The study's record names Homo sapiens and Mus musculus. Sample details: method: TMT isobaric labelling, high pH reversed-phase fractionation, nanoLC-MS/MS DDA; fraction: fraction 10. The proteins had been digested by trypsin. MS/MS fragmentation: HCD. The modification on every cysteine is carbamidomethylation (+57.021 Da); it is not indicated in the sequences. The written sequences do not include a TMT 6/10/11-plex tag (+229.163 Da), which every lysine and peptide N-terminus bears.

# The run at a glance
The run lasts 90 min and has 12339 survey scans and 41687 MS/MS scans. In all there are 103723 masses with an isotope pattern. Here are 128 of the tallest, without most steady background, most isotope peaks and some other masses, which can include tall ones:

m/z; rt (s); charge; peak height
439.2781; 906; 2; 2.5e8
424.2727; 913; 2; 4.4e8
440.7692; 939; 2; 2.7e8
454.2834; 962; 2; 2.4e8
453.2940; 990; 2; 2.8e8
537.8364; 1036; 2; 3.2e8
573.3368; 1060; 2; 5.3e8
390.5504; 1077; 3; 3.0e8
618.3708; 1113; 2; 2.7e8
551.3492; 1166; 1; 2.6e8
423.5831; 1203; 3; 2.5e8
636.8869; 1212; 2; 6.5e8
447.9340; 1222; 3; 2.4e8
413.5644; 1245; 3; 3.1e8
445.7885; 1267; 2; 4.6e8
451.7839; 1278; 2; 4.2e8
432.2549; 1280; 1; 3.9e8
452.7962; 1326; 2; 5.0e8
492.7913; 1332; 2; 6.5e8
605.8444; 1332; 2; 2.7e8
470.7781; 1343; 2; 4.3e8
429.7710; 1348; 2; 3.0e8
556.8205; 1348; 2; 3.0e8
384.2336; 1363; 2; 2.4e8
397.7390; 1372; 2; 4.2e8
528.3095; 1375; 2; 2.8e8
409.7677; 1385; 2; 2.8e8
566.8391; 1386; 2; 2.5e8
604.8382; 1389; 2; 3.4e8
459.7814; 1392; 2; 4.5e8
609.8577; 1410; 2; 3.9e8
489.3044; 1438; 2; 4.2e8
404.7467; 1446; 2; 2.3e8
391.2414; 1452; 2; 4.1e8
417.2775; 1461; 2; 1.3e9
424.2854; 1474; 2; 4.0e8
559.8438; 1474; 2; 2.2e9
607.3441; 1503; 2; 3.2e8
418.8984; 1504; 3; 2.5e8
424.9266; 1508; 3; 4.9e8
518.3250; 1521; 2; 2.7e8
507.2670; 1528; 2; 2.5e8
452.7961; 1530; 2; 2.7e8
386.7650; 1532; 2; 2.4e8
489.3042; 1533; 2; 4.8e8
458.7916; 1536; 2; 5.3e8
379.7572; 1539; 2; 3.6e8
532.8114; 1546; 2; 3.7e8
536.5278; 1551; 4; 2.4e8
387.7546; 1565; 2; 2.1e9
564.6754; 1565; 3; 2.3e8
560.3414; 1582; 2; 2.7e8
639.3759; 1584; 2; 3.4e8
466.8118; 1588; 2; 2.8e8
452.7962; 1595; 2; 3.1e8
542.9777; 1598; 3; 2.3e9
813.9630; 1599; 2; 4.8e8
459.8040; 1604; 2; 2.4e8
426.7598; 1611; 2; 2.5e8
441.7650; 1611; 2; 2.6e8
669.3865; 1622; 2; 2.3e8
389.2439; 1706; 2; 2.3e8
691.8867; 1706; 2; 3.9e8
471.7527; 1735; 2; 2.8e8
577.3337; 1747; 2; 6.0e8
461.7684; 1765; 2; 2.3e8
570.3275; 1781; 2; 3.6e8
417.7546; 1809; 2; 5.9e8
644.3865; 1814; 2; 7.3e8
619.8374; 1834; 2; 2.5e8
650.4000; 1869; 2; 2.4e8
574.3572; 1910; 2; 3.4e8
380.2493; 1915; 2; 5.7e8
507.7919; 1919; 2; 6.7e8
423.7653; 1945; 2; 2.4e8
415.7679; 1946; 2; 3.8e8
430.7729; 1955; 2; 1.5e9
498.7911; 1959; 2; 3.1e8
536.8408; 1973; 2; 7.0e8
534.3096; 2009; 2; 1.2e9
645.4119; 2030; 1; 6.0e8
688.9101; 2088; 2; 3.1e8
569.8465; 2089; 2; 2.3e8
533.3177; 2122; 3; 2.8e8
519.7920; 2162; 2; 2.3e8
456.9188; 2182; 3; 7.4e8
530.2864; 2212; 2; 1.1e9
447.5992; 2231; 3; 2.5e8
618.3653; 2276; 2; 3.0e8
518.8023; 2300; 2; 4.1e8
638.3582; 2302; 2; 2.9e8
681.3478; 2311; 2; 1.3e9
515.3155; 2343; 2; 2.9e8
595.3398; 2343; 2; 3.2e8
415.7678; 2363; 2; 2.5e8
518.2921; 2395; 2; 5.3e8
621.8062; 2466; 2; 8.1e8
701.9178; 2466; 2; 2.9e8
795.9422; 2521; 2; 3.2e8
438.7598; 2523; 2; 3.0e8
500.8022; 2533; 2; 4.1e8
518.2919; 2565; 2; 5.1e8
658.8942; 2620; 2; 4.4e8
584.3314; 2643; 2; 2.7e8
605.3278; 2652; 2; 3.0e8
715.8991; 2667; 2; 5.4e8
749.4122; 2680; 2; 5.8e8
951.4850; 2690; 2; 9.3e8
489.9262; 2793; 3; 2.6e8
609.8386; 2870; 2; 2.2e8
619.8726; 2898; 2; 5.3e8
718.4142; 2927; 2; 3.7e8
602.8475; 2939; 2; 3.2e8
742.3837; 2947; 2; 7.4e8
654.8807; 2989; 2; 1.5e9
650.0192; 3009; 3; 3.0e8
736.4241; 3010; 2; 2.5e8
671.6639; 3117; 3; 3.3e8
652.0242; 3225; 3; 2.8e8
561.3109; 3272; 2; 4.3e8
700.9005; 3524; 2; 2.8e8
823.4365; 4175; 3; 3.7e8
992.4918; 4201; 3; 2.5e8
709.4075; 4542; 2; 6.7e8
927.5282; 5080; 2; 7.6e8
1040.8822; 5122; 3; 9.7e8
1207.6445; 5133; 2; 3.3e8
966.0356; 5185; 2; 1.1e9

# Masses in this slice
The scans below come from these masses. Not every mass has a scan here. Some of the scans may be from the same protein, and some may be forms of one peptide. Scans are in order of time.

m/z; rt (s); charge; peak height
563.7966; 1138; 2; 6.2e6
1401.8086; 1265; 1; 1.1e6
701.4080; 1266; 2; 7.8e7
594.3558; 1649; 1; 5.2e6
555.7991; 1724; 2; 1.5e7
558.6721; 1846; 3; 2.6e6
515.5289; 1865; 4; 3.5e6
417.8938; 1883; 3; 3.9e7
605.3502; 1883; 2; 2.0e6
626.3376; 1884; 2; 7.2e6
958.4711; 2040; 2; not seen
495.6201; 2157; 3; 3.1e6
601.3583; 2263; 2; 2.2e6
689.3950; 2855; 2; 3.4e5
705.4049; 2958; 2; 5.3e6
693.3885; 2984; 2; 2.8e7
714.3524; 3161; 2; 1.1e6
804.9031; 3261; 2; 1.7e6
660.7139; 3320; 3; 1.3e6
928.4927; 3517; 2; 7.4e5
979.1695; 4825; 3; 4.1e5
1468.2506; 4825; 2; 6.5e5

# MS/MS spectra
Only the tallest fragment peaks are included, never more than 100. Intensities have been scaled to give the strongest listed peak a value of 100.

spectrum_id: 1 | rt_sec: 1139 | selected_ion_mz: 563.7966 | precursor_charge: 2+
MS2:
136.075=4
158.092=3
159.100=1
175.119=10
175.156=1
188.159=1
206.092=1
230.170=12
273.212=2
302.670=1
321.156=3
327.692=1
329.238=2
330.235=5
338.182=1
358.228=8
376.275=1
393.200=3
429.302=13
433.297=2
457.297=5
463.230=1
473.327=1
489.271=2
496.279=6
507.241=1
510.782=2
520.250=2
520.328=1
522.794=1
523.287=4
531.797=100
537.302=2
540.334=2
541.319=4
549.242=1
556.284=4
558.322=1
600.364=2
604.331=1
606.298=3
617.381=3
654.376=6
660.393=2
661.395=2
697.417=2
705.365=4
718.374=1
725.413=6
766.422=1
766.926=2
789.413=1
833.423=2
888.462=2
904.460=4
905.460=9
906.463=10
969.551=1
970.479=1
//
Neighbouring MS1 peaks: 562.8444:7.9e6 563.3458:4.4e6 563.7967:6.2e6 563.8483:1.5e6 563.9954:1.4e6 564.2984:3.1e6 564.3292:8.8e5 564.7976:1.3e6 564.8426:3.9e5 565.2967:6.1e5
Best match: QVM(ox)NAYR (prob. 0.99)
From: BOS complex subunit NCLN (Ncln, Q8VCM8)
Identified fragments:
m/z 175.119: y1+
m/z 338.182: y2+
m/z 358.228: b1+
m/z 457.297: b2+
m/z 604.331: b3+
m/z 718.374: b4+
m/z 789.413: b5+
m/z 158.092: y1-NH3+
m/z 321.156: y2-NH3+
m/z 606.298: y5-CH4SO+
m/z 705.365: y6-CH4SO+
m/z 540.334: b3-CH4SO+
m/z 654.376: b4-CH4SO+
m/z 725.413: b5-CH4SO+
m/z 330.235: a1+
m/z 429.302: a2+
m/z 531.797: parent-CH4SO++
m/z 136.075: imm. Y
m/z 230.170: whole tag

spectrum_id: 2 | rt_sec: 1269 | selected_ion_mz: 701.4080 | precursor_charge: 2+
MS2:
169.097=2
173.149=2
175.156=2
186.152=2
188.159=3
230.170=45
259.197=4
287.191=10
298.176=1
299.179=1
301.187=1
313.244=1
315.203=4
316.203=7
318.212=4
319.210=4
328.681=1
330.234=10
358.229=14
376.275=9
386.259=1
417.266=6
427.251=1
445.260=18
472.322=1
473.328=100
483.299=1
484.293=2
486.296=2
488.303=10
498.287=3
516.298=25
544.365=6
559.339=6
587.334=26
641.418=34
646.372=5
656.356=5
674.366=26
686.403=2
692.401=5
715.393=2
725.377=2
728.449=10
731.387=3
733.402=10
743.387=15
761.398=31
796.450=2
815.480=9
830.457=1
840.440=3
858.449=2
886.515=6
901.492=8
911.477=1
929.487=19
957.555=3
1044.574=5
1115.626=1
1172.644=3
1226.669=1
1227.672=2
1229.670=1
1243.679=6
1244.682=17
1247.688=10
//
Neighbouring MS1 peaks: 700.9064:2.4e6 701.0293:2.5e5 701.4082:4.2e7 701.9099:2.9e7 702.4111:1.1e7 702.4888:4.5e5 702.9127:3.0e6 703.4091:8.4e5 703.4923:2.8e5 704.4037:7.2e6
Best match: GASAASSPAPK (prob. 0.99)
From: H1.10 linker histone (H1f10, A0A991ENW0)
Identified fragments:
m/z 376.275: y1+
m/z 473.328: y2+
m/z 544.365: y3+
m/z 641.418: y4+
m/z 728.449: y5+
m/z 815.480: y6+
m/z 886.515: y7+
m/z 957.555: y8+
m/z 1115.626: y10+
m/z 287.191: b1+
m/z 358.229: b2+
m/z 445.260: b3+
m/z 516.298: b4+
m/z 587.334: b5+
m/z 674.366: b6+
m/z 761.398: b7+
m/z 858.449: b8+
m/z 929.487: b9+
m/z 427.251: b3-H2O+
m/z 498.287: b4-H2O+
m/z 656.356: b6-H2O+
m/z 743.387: b7-H2O+
m/z 840.440: b8-H2O+
m/z 911.477: b9-H2O+
m/z 259.197: a1+
m/z 330.234: a2+
m/z 417.266: a3+
m/z 488.303: a4+
m/z 559.339: a5+
m/z 646.372: a6+
m/z 733.402: a7+
m/z 830.457: a8+
m/z 901.492: a9+
m/z 692.401: parent-H2O++
m/z 169.097: internal-PA
m/z 230.170: whole tag

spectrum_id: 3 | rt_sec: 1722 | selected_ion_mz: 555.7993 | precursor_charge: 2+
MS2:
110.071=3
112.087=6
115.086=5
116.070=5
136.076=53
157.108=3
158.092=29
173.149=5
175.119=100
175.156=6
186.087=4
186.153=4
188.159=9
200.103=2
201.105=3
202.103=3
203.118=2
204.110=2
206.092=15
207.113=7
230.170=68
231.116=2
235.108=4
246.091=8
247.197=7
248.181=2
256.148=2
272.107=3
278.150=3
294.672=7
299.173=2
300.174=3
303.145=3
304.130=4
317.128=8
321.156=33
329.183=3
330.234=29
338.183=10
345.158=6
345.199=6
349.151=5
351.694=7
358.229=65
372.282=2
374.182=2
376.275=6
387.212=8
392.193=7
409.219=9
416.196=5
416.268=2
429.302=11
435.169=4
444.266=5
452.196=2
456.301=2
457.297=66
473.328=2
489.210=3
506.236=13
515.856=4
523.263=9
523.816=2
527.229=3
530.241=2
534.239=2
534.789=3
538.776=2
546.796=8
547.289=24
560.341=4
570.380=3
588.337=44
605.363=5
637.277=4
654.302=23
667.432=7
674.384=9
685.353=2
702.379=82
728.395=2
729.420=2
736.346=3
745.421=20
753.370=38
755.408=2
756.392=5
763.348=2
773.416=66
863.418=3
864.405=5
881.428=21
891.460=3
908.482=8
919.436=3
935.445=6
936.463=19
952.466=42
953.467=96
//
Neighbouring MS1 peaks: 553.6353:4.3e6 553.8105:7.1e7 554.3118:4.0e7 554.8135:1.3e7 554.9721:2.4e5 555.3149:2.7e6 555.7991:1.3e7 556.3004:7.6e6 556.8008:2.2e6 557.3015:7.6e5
Compared with scan 1, this peptide measures about 15.99 Da lighter. The peaks in common include scan 1's b1+, b2+, y1+ and y2+. Shifted by that mass: that scan's b3+ to 588.337, b4+ to 702.379, b5+ to 773.416.
Best match: QVMNAYR (prob. 0.99)
From: BOS complex subunit NCLN (Ncln, Q8VCM8)
Identified fragments:
m/z 175.119: y1+
m/z 338.183: y2+
m/z 409.219: y3+
m/z 523.263: y4+
m/z 654.302: y5+
m/z 753.370: y6+
m/z 358.229: b1+
m/z 457.297: b2+
m/z 588.337: b3+
m/z 702.379: b4+
m/z 773.416: b5+
m/z 157.108: y1-H2O+
m/z 158.092: y1-NH3+
m/z 321.156: y2-NH3+
m/z 392.193: y3-NH3+
m/z 506.236: y4-NH3+
m/z 637.277: y5-NH3+
m/z 736.346: y6-NH3+
m/z 685.353: b4-NH3+
m/z 755.408: b5-H2O+
m/z 756.392: b5-NH3+
m/z 330.234: a1+
m/z 429.302: a2+
m/z 560.341: a3+
m/z 674.384: a4+
m/z 745.421: a5+
m/z 546.796: parent-H2O++
m/z 547.289: parent-NH3++
m/z 186.087: internal-NA
m/z 207.113: internal-AY-CO
m/z 231.116: internal-VM
m/z 235.108: internal-AY
m/z 246.091: internal-MN
m/z 317.128: internal-MNA
m/z 345.158: internal-VMN
m/z 349.151: internal-NAY
m/z 416.196: internal-VMNA
m/z 112.087: imm. R-NH3
m/z 136.076: imm. Y
m/z 230.170: whole tag

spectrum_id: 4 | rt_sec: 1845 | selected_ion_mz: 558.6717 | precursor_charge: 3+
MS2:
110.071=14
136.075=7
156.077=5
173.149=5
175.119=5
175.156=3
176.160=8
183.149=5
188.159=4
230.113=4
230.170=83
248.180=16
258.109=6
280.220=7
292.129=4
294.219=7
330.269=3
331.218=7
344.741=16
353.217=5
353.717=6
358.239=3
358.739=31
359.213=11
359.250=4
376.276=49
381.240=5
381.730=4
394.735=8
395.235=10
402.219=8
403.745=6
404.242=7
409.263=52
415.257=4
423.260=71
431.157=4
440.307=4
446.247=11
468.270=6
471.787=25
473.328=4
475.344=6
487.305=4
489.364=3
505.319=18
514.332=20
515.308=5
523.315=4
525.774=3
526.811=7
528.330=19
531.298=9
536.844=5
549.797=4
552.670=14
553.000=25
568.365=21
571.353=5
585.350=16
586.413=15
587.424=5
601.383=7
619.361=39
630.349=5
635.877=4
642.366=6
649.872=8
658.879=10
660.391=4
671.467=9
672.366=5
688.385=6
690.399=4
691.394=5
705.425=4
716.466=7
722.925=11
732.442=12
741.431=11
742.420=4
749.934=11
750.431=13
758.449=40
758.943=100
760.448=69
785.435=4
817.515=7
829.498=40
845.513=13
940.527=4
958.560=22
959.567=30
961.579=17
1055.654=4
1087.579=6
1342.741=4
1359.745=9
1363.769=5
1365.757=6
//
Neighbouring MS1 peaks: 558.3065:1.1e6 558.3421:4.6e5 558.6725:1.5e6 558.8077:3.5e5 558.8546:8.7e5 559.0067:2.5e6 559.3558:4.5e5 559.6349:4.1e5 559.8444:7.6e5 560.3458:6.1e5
Best match: KEEPLNEK (prob. 0.99)
From: Mitochondrial inner membrane m-AAA protease component AFG3L2 (Afg3l2, Q8JZQ2)
Identified fragments:
m/z 376.276: y1+
m/z 505.319: y2+
m/z 619.361: y3+
m/z 732.442: y4+
m/z 829.498: y5+
m/z 415.257: y5++
m/z 1087.579: y7+
m/z 587.424: b1+
m/z 294.219: b1++
m/z 716.466: b2+
m/z 358.739: b2++
m/z 845.513: b3+
m/z 423.260: b3++
m/z 471.787: b4++
m/z 1055.654: b5+
m/z 528.330: b5++
m/z 585.350: b6++
m/z 649.872: b7++
m/z 359.250: y1-NH3+
m/z 487.305: y2-H2O+
m/z 940.527: y6-H2O+
m/z 817.515: a3+
m/z 552.670: parent-H2O+++
m/z 553.000: parent-NH3+++
m/z 230.170: whole tag

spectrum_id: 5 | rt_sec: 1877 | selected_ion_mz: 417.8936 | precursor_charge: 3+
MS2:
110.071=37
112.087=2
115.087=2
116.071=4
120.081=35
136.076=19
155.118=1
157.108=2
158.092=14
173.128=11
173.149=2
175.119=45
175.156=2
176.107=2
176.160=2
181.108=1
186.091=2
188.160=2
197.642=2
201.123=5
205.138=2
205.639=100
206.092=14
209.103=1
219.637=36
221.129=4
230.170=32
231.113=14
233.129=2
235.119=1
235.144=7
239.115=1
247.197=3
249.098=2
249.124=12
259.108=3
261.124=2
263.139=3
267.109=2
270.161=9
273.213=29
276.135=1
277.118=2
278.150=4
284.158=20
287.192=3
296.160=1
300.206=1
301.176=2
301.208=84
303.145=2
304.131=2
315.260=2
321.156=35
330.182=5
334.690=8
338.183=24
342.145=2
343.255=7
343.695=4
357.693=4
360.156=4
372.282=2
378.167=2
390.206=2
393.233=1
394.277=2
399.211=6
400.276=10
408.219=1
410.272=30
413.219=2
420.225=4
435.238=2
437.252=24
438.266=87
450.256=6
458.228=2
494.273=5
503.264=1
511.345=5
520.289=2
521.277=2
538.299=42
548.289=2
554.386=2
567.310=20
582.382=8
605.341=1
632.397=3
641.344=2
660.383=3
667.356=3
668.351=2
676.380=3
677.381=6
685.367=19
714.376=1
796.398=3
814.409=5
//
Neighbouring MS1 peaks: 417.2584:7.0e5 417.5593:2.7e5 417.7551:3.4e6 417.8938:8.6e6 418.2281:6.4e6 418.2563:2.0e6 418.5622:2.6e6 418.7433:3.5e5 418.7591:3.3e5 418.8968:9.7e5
Best match: AHEFTVYR (prob. 0.99)
From: BOS complex subunit NCLN (Ncln, Q8VCM8)
Identified fragments:
m/z 175.119: y1+
m/z 338.183: y2+
m/z 437.252: y3+
m/z 538.299: y4+
m/z 685.367: y5+
m/z 814.409: y6+
m/z 301.208: b1+
m/z 438.266: b2+
m/z 219.637: b2++
m/z 567.310: b3+
m/z 284.158: b3++
m/z 714.376: b4+
m/z 357.693: b4++
m/z 408.219: b5++
m/z 157.108: y1-H2O+
m/z 158.092: y1-NH3+
m/z 321.156: y2-NH3+
m/z 420.225: y3-NH3+
m/z 520.289: y4-H2O+
m/z 521.277: y4-NH3+
m/z 667.356: y5-H2O+
m/z 796.398: y6-H2O+
m/z 399.211: b5-H2O++
m/z 273.213: a1+
m/z 410.272: a2+
m/z 173.128: internal-TV-CO
m/z 201.123: internal-TV
m/z 221.129: internal-FT-CO
m/z 231.113: internal-FT-H2O
m/z 235.144: internal-VY-CO
m/z 239.115: internal-HE-CO
m/z 249.098: internal-HE-H2O
m/z 249.124: internal-FT
m/z 259.108: internal-EF-H2O
m/z 263.139: internal-VY
m/z 267.109: internal-HE
m/z 277.118: internal-EF
m/z 360.156: internal-EFT-H2O
m/z 378.167: internal-EFT
m/z 110.071: imm. H
m/z 112.087: imm. R-NH3
m/z 120.081: imm. F
m/z 136.076: imm. Y
m/z 230.170: whole tag

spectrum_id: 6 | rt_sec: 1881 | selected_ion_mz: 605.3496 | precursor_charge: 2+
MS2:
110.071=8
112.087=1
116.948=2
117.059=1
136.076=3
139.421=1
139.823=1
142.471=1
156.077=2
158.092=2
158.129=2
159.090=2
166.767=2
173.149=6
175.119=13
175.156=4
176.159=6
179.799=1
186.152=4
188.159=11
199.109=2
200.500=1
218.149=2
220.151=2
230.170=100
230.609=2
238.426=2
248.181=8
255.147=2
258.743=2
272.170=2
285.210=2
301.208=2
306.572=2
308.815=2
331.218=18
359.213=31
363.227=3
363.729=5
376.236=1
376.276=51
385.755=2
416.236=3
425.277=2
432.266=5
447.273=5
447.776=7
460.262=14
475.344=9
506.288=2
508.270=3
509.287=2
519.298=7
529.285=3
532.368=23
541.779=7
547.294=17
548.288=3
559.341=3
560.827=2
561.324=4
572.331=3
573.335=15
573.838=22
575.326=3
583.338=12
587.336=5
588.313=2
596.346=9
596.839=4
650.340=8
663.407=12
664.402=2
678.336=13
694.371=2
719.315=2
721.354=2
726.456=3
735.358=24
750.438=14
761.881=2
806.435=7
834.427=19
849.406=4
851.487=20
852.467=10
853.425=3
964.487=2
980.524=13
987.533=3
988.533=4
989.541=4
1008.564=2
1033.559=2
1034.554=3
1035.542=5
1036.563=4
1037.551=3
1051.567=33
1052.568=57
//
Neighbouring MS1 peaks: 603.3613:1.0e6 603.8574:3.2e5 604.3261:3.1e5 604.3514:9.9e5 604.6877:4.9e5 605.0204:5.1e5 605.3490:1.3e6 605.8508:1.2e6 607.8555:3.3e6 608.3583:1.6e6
Best match: ETSMGVK (prob. 0.99)
From: Isoform 2 of Adhesion G protein-coupled receptor L3 (Adgrl3, Q80TS3-2) (or a close relative)
Identified fragments:
m/z 376.276: y1+
m/z 475.344: y2+
m/z 532.368: y3+
m/z 663.407: y4+
m/z 750.438: y5+
m/z 851.487: y6+
m/z 359.213: b1+
m/z 460.262: b2+
m/z 547.294: b3+
m/z 678.336: b4+
m/z 735.358: b5+
m/z 834.427: b6+
m/z 529.285: b3-H2O+
m/z 331.218: a1+
m/z 432.266: a2+
m/z 519.298: a3+
m/z 650.340: a4+
m/z 806.435: a6+
m/z 596.346: parent-H2O++
m/z 596.839: parent-NH3++
m/z 230.170: whole tag

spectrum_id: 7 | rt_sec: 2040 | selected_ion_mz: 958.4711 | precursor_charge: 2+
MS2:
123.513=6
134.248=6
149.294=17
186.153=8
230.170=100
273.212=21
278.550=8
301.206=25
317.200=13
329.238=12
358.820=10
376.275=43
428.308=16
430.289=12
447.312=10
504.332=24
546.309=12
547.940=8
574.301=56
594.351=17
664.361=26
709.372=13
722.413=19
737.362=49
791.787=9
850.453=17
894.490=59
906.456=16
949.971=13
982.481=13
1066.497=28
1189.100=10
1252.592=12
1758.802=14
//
Best match: ASGEYICNQCGAK (prob. 0.99)
From: Zinc finger protein 521 (Znf521, Q6KAS7)
Identified fragments:
m/z 376.275: y1+
m/z 447.312: y2+
m/z 504.332: y3+
m/z 664.361: y4+
m/z 906.456: y6+
m/z 1066.497: y7+
m/z 301.206: b1+
m/z 574.301: b4+
m/z 737.362: b5+
m/z 850.453: b6+
m/z 1252.592: b9+
m/z 430.289: y2-NH3+
m/z 273.212: a1+
m/z 546.309: a4+
m/z 709.372: a5+
m/z 949.971: parent-NH3++
m/z 230.170: whole tag

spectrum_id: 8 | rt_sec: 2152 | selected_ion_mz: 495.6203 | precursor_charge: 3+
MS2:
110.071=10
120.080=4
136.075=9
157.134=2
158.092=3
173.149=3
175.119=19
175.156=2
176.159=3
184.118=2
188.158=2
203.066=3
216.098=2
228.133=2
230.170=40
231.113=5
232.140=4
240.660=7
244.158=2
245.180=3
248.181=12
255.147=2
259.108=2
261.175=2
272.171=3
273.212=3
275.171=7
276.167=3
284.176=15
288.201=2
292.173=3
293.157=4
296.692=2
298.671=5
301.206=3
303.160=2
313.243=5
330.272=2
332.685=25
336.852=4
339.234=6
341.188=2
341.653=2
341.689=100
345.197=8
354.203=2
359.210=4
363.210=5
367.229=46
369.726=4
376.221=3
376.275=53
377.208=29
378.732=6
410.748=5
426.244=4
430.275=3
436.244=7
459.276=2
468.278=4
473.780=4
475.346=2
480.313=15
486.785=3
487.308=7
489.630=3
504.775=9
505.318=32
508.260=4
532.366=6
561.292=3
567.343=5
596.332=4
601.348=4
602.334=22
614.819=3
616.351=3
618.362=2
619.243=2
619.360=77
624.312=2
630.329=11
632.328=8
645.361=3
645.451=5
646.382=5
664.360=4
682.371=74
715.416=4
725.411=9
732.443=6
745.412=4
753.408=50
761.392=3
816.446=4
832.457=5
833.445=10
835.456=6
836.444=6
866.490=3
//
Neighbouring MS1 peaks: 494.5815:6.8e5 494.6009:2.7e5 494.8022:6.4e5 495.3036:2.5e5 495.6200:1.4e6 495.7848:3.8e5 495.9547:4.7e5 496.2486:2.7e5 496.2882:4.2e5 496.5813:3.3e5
Best match: HLSDAINEK (prob. 0.99)
From: Mitochondrial inner membrane m-AAA protease component AFG3L2 (Afg3l2, Q8JZQ2)
Identified fragments:
m/z 376.275: y1+
m/z 505.318: y2+
m/z 619.360: y3+
m/z 732.443: y4+
m/z 367.229: b1+
m/z 184.118: b1++
m/z 480.313: b2+
m/z 240.660: b2++
m/z 567.343: b3+
m/z 284.176: b3++
m/z 682.371: b4+
m/z 341.689: b4++
m/z 753.408: b5+
m/z 377.208: b5++
m/z 866.490: b6+
m/z 487.308: y2-H2O+
m/z 244.158: y2-H2O++
m/z 601.348: y3-H2O+
m/z 602.334: y3-NH3+
m/z 715.416: y4-NH3+
m/z 275.171: b3-H2O++
m/z 664.360: b4-H2O+
m/z 332.685: b4-H2O++
m/z 339.234: a1+
m/z 725.411: a5+
m/z 203.066: internal-SD
m/z 228.133: internal-IN
m/z 110.071: imm. H
m/z 230.170: whole tag

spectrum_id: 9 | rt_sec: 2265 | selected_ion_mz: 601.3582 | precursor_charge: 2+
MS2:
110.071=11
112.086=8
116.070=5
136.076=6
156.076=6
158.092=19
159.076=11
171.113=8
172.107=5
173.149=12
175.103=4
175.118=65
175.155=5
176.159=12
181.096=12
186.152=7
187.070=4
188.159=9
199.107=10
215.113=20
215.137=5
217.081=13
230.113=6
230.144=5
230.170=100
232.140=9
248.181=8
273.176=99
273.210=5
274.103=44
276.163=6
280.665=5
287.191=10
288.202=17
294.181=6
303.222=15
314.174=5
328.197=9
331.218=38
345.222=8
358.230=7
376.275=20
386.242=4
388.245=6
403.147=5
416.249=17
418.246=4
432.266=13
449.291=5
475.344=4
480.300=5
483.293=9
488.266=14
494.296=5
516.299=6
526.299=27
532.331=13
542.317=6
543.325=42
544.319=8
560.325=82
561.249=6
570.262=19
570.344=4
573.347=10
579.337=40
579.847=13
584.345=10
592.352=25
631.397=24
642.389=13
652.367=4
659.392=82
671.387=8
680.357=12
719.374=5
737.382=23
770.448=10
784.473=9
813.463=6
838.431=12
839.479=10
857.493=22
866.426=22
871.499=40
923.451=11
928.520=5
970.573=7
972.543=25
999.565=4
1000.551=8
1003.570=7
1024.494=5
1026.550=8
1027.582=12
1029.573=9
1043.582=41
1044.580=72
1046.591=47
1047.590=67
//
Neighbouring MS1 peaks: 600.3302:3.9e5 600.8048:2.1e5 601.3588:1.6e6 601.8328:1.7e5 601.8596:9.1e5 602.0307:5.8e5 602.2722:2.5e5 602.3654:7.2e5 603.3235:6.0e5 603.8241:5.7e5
Best match: TTQVPTLGR (prob. 0.99)
From: Laminin subunit alpha-5 (Lama5, Q61001)
Identified fragments:
m/z 175.118: y1+
m/z 232.140: y2+
m/z 345.222: y3+
m/z 543.325: y5+
m/z 642.389: y6+
m/z 770.448: y7+
m/z 871.499: y8+
m/z 331.218: b1+
m/z 432.266: b2+
m/z 560.325: b3+
m/z 659.392: b4+
m/z 857.493: b6+
m/z 970.573: b7+
m/z 1027.582: b8+
m/z 158.092: y1-NH3+
m/z 215.113: y2-NH3+
m/z 328.197: y3-NH3+
m/z 526.299: y5-NH3+
m/z 542.317: b3-H2O+
m/z 839.479: b6-H2O+
m/z 303.222: a1+
m/z 532.331: a3+
m/z 631.397: a4+
m/z 592.352: parent-H2O++
m/z 112.086: imm. R-NH3
m/z 230.170: whole tag

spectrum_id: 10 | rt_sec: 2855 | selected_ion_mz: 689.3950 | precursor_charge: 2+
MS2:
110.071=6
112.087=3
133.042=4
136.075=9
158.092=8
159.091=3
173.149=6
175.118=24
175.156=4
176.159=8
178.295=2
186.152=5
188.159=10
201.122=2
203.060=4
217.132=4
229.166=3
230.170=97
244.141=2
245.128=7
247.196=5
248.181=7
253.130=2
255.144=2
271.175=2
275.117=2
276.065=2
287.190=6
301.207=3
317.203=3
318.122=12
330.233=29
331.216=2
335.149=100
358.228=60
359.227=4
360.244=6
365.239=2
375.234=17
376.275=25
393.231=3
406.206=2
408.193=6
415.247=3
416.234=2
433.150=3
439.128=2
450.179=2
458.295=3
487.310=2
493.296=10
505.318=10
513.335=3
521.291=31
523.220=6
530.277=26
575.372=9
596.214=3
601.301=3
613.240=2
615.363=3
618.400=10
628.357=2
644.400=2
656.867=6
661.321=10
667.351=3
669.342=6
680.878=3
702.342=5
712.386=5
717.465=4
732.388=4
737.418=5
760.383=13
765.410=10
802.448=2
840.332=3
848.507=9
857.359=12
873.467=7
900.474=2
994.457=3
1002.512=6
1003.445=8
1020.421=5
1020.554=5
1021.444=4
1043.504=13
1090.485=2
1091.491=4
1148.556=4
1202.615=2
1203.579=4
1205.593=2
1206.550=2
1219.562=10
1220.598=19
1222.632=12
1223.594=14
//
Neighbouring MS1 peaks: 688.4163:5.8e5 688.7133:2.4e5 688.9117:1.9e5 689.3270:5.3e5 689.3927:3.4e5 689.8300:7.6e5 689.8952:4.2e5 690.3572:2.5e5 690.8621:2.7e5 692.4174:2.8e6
Best match: QGDMVLEK (prob. 0.99)
From: Mitochondrial inner membrane m-AAA protease component AFG3L2 (Afg3l2, Q8JZQ2)
Identified fragments:
m/z 376.275: y1+
m/z 505.318: y2+
m/z 618.400: y3+
m/z 717.465: y4+
m/z 848.507: y5+
m/z 1020.554: y7+
m/z 358.228: b1+
m/z 415.247: b2+
m/z 530.277: b3+
m/z 661.321: b4+
m/z 760.383: b5+
m/z 873.467: b6+
m/z 1002.512: b7+
m/z 487.310: y2-H2O+
m/z 330.233: a1+
m/z 732.388: a5+
m/z 680.878: parent-NH3++
m/z 230.170: whole tag

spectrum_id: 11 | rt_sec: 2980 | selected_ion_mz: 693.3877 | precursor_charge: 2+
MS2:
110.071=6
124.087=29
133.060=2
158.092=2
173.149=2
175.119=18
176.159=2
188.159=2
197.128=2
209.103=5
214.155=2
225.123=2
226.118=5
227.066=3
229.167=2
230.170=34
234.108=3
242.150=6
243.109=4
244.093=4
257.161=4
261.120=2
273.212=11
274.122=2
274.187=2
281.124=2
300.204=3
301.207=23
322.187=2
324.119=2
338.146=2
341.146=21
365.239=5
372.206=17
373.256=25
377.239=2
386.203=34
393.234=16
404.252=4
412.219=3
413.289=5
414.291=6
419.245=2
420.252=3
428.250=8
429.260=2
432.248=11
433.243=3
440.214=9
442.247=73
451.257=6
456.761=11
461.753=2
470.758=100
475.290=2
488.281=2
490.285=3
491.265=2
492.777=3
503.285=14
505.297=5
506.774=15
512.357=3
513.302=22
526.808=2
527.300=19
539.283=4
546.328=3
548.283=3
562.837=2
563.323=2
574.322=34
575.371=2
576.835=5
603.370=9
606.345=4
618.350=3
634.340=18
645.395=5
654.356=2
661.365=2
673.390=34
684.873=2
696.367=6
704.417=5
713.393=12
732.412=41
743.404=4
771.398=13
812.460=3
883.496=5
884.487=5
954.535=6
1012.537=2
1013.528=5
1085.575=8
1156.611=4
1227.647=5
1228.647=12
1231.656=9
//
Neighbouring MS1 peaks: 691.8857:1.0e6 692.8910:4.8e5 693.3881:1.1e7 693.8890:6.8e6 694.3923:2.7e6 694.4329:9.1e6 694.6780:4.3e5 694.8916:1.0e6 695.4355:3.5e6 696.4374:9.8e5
Best match: AMAAVPQDVVR (prob. 0.90)
From: BOS complex subunit NCLN (Ncln, Q8VCM8)
Identified fragments:
m/z 175.119: y1+
m/z 274.187: y2+
m/z 373.256: y3+
m/z 488.281: y4+
m/z 713.393: y6+
m/z 812.460: y7+
m/z 883.496: y8+
m/z 954.535: y9+
m/z 1085.575: y10+
m/z 301.207: b1+
m/z 432.248: b2+
m/z 503.285: b3+
m/z 574.322: b4+
m/z 673.390: b5+
m/z 1013.528: b8+
m/z 158.092: y1-NH3+
m/z 257.161: y2-NH3+
m/z 696.367: y6-NH3+
m/z 433.243: y8-H2O++
m/z 273.212: a1+
m/z 404.252: a2+
m/z 475.290: a3+
m/z 546.328: a4+
m/z 645.395: a5+
m/z 684.873: parent-NH3++
m/z 242.150: internal-AAV
m/z 274.122: internal-MAA
m/z 341.146: internal-PQD
m/z 440.214: internal-VPQD
m/z 539.283: internal-PQDVV
m/z 230.170: whole tag

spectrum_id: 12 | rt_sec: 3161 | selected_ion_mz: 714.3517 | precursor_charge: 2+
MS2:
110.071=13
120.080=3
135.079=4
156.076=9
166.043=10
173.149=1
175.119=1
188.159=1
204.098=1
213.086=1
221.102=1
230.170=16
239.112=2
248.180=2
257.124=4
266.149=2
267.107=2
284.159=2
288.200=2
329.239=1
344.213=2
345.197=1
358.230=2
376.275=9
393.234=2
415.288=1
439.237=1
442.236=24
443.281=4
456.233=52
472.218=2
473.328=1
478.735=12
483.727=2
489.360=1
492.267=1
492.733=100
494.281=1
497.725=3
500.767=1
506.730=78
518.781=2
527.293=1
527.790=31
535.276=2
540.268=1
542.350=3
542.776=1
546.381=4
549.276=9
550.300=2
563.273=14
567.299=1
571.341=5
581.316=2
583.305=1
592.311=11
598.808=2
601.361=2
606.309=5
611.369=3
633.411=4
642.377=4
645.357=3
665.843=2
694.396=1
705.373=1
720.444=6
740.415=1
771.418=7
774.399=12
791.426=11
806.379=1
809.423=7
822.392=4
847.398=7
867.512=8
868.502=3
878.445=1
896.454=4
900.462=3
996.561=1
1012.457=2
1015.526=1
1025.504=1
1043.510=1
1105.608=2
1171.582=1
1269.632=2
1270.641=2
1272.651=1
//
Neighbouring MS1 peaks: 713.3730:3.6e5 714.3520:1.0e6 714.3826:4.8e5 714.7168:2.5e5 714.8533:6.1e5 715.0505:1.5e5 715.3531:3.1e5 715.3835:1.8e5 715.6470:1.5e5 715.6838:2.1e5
Best match: YTSLDSFQTH (prob. 0.90)
From: Zinc finger protein 521 (Znf521, Q6KAS7)
Identified fragments:
m/z 156.076: y1+
m/z 257.124: y2+
m/z 847.398: y7+
m/z 393.234: b1+
m/z 494.281: b2+
m/z 581.316: b3+
m/z 694.396: b4+
m/z 809.423: b5+
m/z 896.454: b6+
m/z 1171.582: b8+
m/z 239.112: y2-H2O+
m/z 878.445: b6-H2O+
m/z 1025.504: b7-H2O+
m/z 110.071: imm. H
m/z 120.080: imm. F
m/z 230.170: whole tag

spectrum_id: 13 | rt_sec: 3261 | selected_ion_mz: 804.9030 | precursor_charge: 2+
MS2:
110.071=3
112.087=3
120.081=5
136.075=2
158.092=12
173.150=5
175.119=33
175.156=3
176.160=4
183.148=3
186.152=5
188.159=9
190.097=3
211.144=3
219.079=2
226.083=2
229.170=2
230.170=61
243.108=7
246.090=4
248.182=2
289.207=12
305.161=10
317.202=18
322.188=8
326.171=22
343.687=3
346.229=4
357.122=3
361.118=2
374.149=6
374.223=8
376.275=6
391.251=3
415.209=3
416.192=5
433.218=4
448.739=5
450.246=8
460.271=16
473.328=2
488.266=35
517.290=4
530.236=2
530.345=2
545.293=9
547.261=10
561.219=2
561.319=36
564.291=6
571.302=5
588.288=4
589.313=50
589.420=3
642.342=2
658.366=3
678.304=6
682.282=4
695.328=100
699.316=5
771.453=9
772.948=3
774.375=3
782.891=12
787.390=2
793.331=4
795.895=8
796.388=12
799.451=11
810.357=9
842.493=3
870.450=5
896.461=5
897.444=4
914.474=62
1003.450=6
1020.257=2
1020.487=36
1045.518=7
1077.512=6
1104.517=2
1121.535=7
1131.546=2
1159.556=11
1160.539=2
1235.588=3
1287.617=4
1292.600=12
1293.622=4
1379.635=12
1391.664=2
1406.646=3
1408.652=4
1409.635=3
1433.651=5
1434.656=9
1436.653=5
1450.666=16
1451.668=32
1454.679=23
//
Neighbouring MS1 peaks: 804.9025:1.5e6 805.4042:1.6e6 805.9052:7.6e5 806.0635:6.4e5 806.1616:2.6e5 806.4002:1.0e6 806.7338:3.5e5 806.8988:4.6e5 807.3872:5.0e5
Best match: SGNTPLDMNQFR (prob. 0.99)
From: Peroxisomal carnitine O-octanoyltransferase (Crot, Q9DC50)
Identified fragments:
m/z 175.119: y1+
m/z 322.188: y2+
m/z 450.246: y3+
m/z 564.291: y4+
m/z 695.328: y5+
m/z 810.357: y6+
m/z 1020.487: y8+
m/z 1121.535: y9+
m/z 1235.588: y10+
m/z 1292.600: y11+
m/z 317.202: b1+
m/z 374.223: b2+
m/z 488.266: b3+
m/z 589.313: b4+
m/z 799.451: b6+
m/z 914.474: b7+
m/z 1045.518: b8+
m/z 1159.556: b9+
m/z 1287.617: b10+
m/z 158.092: y1-NH3+
m/z 305.161: y2-NH3+
m/z 433.218: y3-NH3+
m/z 547.261: y4-NH3+
m/z 678.304: y5-NH3+
m/z 793.331: y6-NH3+
m/z 1104.517: y9-NH3+
m/z 571.302: b4-H2O+
m/z 896.461: b7-H2O+
m/z 897.444: b7-NH3+
m/z 289.207: a1+
m/z 346.229: a2+
m/z 460.271: a3+
m/z 561.319: a4+
m/z 771.453: a6+
m/z 795.895: parent-H2O++
m/z 796.388: parent-NH3++
m/z 183.148: internal-PL-CO
m/z 211.144: internal-PL
m/z 243.108: internal-NQ
m/z 246.090: internal-MN
m/z 326.171: internal-PLD
m/z 361.118: internal-DMN
m/z 374.149: internal-MNQ
m/z 699.316: internal-PLDMNQ
m/z 112.087: imm. R-NH3
m/z 120.081: imm. F
m/z 230.170: whole tag

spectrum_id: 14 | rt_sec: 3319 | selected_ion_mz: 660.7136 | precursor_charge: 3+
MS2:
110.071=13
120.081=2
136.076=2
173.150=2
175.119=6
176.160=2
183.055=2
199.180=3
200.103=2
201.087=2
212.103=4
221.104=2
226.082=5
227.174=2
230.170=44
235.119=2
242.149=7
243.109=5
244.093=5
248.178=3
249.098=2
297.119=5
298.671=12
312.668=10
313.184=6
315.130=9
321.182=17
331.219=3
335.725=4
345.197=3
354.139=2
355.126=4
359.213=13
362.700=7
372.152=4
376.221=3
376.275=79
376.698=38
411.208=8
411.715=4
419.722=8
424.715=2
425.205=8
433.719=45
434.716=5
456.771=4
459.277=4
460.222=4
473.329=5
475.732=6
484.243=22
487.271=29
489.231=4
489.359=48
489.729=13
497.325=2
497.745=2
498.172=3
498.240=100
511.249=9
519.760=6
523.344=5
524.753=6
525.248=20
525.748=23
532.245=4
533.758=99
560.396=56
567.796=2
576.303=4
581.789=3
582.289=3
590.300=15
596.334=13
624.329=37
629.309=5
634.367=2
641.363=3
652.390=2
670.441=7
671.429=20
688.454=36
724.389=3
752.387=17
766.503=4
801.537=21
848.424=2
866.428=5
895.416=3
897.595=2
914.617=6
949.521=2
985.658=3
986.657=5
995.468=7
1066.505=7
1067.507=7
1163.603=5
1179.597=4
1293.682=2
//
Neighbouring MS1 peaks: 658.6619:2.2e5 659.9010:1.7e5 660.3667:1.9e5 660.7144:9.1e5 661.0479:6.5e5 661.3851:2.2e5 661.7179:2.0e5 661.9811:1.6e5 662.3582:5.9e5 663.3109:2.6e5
Best match: EQHQNEALLQAIK (prob. 0.99)
From: Tetratricopeptide repeat protein 4 (Ttc4, Q8R3H9)
Identified fragments:
m/z 376.275: y1+
m/z 489.359: y2+
m/z 560.396: y3+
m/z 688.454: y4+
m/z 801.537: y5+
m/z 914.617: y6+
m/z 985.658: y7+
m/z 359.213: b1+
m/z 487.271: b2+
m/z 624.329: b3+
m/z 312.668: b3++
m/z 752.387: b4+
m/z 376.698: b4++
m/z 866.428: b5+
m/z 433.719: b5++
m/z 995.468: b6+
m/z 498.240: b6++
m/z 1066.505: b7+
m/z 533.758: b7++
m/z 1179.597: b8+
m/z 590.300: b8++
m/z 670.441: y4-H2O+
m/z 671.429: y4-NH3+
m/z 897.595: y6-NH3+
m/z 848.424: b5-H2O+
m/z 424.715: b5-H2O++
m/z 425.205: b5-NH3++
m/z 489.231: b6-H2O++
m/z 489.729: b6-NH3++
m/z 524.753: b7-H2O++
m/z 525.248: b7-NH3++
m/z 581.789: b8-NH3++
m/z 331.219: a1+
m/z 459.277: a2+
m/z 596.334: a3+
m/z 724.389: a4+
m/z 199.180: internal-LL-CO
m/z 200.103: internal-QA
m/z 201.087: internal-EA
m/z 226.082: internal-NE-H2O
m/z 227.174: internal-LL
m/z 242.149: internal-LQ
m/z 243.109: internal-QN
m/z 244.093: internal-NE
m/z 297.119: internal-NEA-H2O
m/z 313.184: internal-LQA
m/z 315.130: internal-NEA
m/z 354.139: internal-QNE-H2O
m/z 372.152: internal-QNE
m/z 110.071: imm. H
m/z 230.170: whole tag
m/z 525.748: b7-NH3++ isotope
m/z 582.289: b8-NH3++ isotope
m/z 1067.507: b7+ isotope

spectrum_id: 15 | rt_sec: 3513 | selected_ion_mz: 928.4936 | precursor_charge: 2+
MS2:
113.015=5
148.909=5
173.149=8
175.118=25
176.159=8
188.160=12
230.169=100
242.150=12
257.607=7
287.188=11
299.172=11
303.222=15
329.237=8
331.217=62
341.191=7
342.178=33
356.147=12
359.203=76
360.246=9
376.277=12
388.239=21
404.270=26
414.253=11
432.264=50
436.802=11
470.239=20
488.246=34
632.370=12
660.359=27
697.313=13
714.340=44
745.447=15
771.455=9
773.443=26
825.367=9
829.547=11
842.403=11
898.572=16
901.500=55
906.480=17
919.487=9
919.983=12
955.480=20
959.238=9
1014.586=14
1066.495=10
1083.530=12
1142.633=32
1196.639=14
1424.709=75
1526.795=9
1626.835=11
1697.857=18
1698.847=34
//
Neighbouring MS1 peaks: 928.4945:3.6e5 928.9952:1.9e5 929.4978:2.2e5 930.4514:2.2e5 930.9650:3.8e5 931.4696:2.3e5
Best match: TTPMLQLQPEEPSR (prob. 0.99)
From: Laminin subunit alpha-5 (Lama5, Q61001)
Identified fragments:
m/z 175.118: y1+
m/z 359.203: y3+
m/z 488.246: y4+
m/z 714.340: y6+
m/z 842.403: y7+
m/z 955.480: y8+
m/z 1083.530: y9+
m/z 1196.639: y10+
m/z 1424.709: y12+
m/z 331.217: b1+
m/z 432.264: b2+
m/z 660.359: b4+
m/z 773.443: b5+
m/z 901.500: b6+
m/z 1014.586: b7+
m/z 1142.633: b8+
m/z 341.191: y3-H2O+
m/z 342.178: y3-NH3+
m/z 470.239: y4-H2O+
m/z 697.313: y6-NH3+
m/z 825.367: y7-NH3+
m/z 414.253: b2-H2O+
m/z 303.222: a1+
m/z 404.270: a2+
m/z 745.447: a5+
m/z 919.487: parent-H2O++
m/z 919.983: parent-NH3++
m/z 242.150: internal-LQ
m/z 356.147: internal-PEE
m/z 230.169: whole tag

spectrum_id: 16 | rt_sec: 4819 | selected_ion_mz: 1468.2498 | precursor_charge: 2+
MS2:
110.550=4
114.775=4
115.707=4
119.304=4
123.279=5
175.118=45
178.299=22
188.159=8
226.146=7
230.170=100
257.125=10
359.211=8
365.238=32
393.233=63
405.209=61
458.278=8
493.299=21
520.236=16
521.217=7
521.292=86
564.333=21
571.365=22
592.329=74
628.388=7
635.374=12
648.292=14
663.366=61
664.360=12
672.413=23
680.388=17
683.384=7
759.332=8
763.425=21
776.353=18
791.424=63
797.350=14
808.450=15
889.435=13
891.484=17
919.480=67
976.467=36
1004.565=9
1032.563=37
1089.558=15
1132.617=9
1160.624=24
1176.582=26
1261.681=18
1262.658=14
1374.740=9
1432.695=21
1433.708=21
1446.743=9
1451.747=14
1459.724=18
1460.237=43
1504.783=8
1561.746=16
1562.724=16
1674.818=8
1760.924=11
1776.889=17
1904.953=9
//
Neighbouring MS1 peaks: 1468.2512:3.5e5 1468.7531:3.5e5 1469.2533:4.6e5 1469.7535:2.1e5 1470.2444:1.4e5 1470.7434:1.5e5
Best match: YQAAQQLQTLEQQSISLQQDTER (prob. 0.99)
From: Laminin subunit alpha-5 (Lama5, Q61001)
Identified fragments:
m/z 175.118: y1+
m/z 405.209: y3+
m/z 520.236: y4+
m/z 648.292: y5+
m/z 776.353: y6+
m/z 889.435: y7+
m/z 976.467: y8+
m/z 1089.558: y9+
m/z 1176.582: y10+
m/z 1432.695: y12+
m/z 1561.746: y13+
m/z 1674.818: y14+
m/z 393.233: b1+
m/z 521.292: b2+
m/z 592.329: b3+
m/z 663.366: b4+
m/z 791.424: b5+
m/z 919.480: b6+
m/z 1032.563: b7+
m/z 1160.624: b8+
m/z 1261.681: b9+
m/z 759.332: y6-NH3+
m/z 365.238: a1+
m/z 493.299: a2+
m/z 564.333: a3+
m/z 635.374: a4+
m/z 763.425: a5+
m/z 891.484: a6+
m/z 1004.565: a7+
m/z 1459.724: parent-NH3++
m/z 257.125: internal-QQ
m/z 230.170: whole tag
m/z 1433.708: y12+ isotope
m/z 1460.237: parent-NH3++ isotope

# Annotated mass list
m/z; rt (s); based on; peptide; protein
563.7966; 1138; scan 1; QVM(ox)NAYR; Ncln
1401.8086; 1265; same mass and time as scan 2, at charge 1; GASAASSPAPK; H1f10
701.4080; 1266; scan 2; GASAASSPAPK; H1f10
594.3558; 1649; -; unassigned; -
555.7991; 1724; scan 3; QVMNAYR; Ncln
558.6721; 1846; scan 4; KEEPLNEK; Afg3l2
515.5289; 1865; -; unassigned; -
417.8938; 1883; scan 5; AHEFTVYR; Ncln
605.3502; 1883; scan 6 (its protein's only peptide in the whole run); ETSMGVK; Adgrl3 (or a close relative) (rests on one peptide)
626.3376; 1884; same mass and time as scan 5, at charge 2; AHEFTVYR; Ncln
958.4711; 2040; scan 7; ASGEYICNQCGAK; Znf521
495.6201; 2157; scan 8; HLSDAINEK; Afg3l2
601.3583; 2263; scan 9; TTQVPTLGR; Lama5
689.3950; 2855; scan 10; QGDMVLEK; Afg3l2
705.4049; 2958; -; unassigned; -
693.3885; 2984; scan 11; AMAAVPQDVVR; Ncln
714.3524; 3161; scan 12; YTSLDSFQTH; Znf521
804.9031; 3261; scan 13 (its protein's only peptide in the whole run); SGNTPLDMNQFR; Crot (rests on one peptide)
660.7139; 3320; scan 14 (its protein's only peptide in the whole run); EQHQNEALLQAIK; Ttc4 (rests on one peptide)
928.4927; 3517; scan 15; TTPMLQLQPEEPSR; Lama5
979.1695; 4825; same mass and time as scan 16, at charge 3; YQAAQQLQTLEQQSISLQQDTER; Lama5
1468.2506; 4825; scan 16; YQAAQQLQTLEQQSISLQQDTER; Lama5

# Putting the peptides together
- Scans 1, 3, 5 and 11: 3 peptides of BOS complex subunit NCLN (Ncln, Q8VCM8). These scans cover residues 43-50, 115-125 and 512-518 of its 563 residues.
- Scans 4, 8 and 10: 3 peptides of Mitochondrial inner membrane m-AAA protease component AFG3L2 (Afg3l2, Q8JZQ2). These scans cover residues 534-542, 679-686 and 792-799 of its 802 residues.
- Scans 7 and 12: 2 peptides of Zinc finger protein 521 (Znf521, Q6KAS7). These scans cover residues 630-652 of its 1311 residues.
- Scans 9, 15 and 16: 3 peptides of Laminin subunit alpha-5 (Lama5, Q61001). These scans cover residues 1295-1303, 2229-2251 and 3234-3247 of its 3718 residues.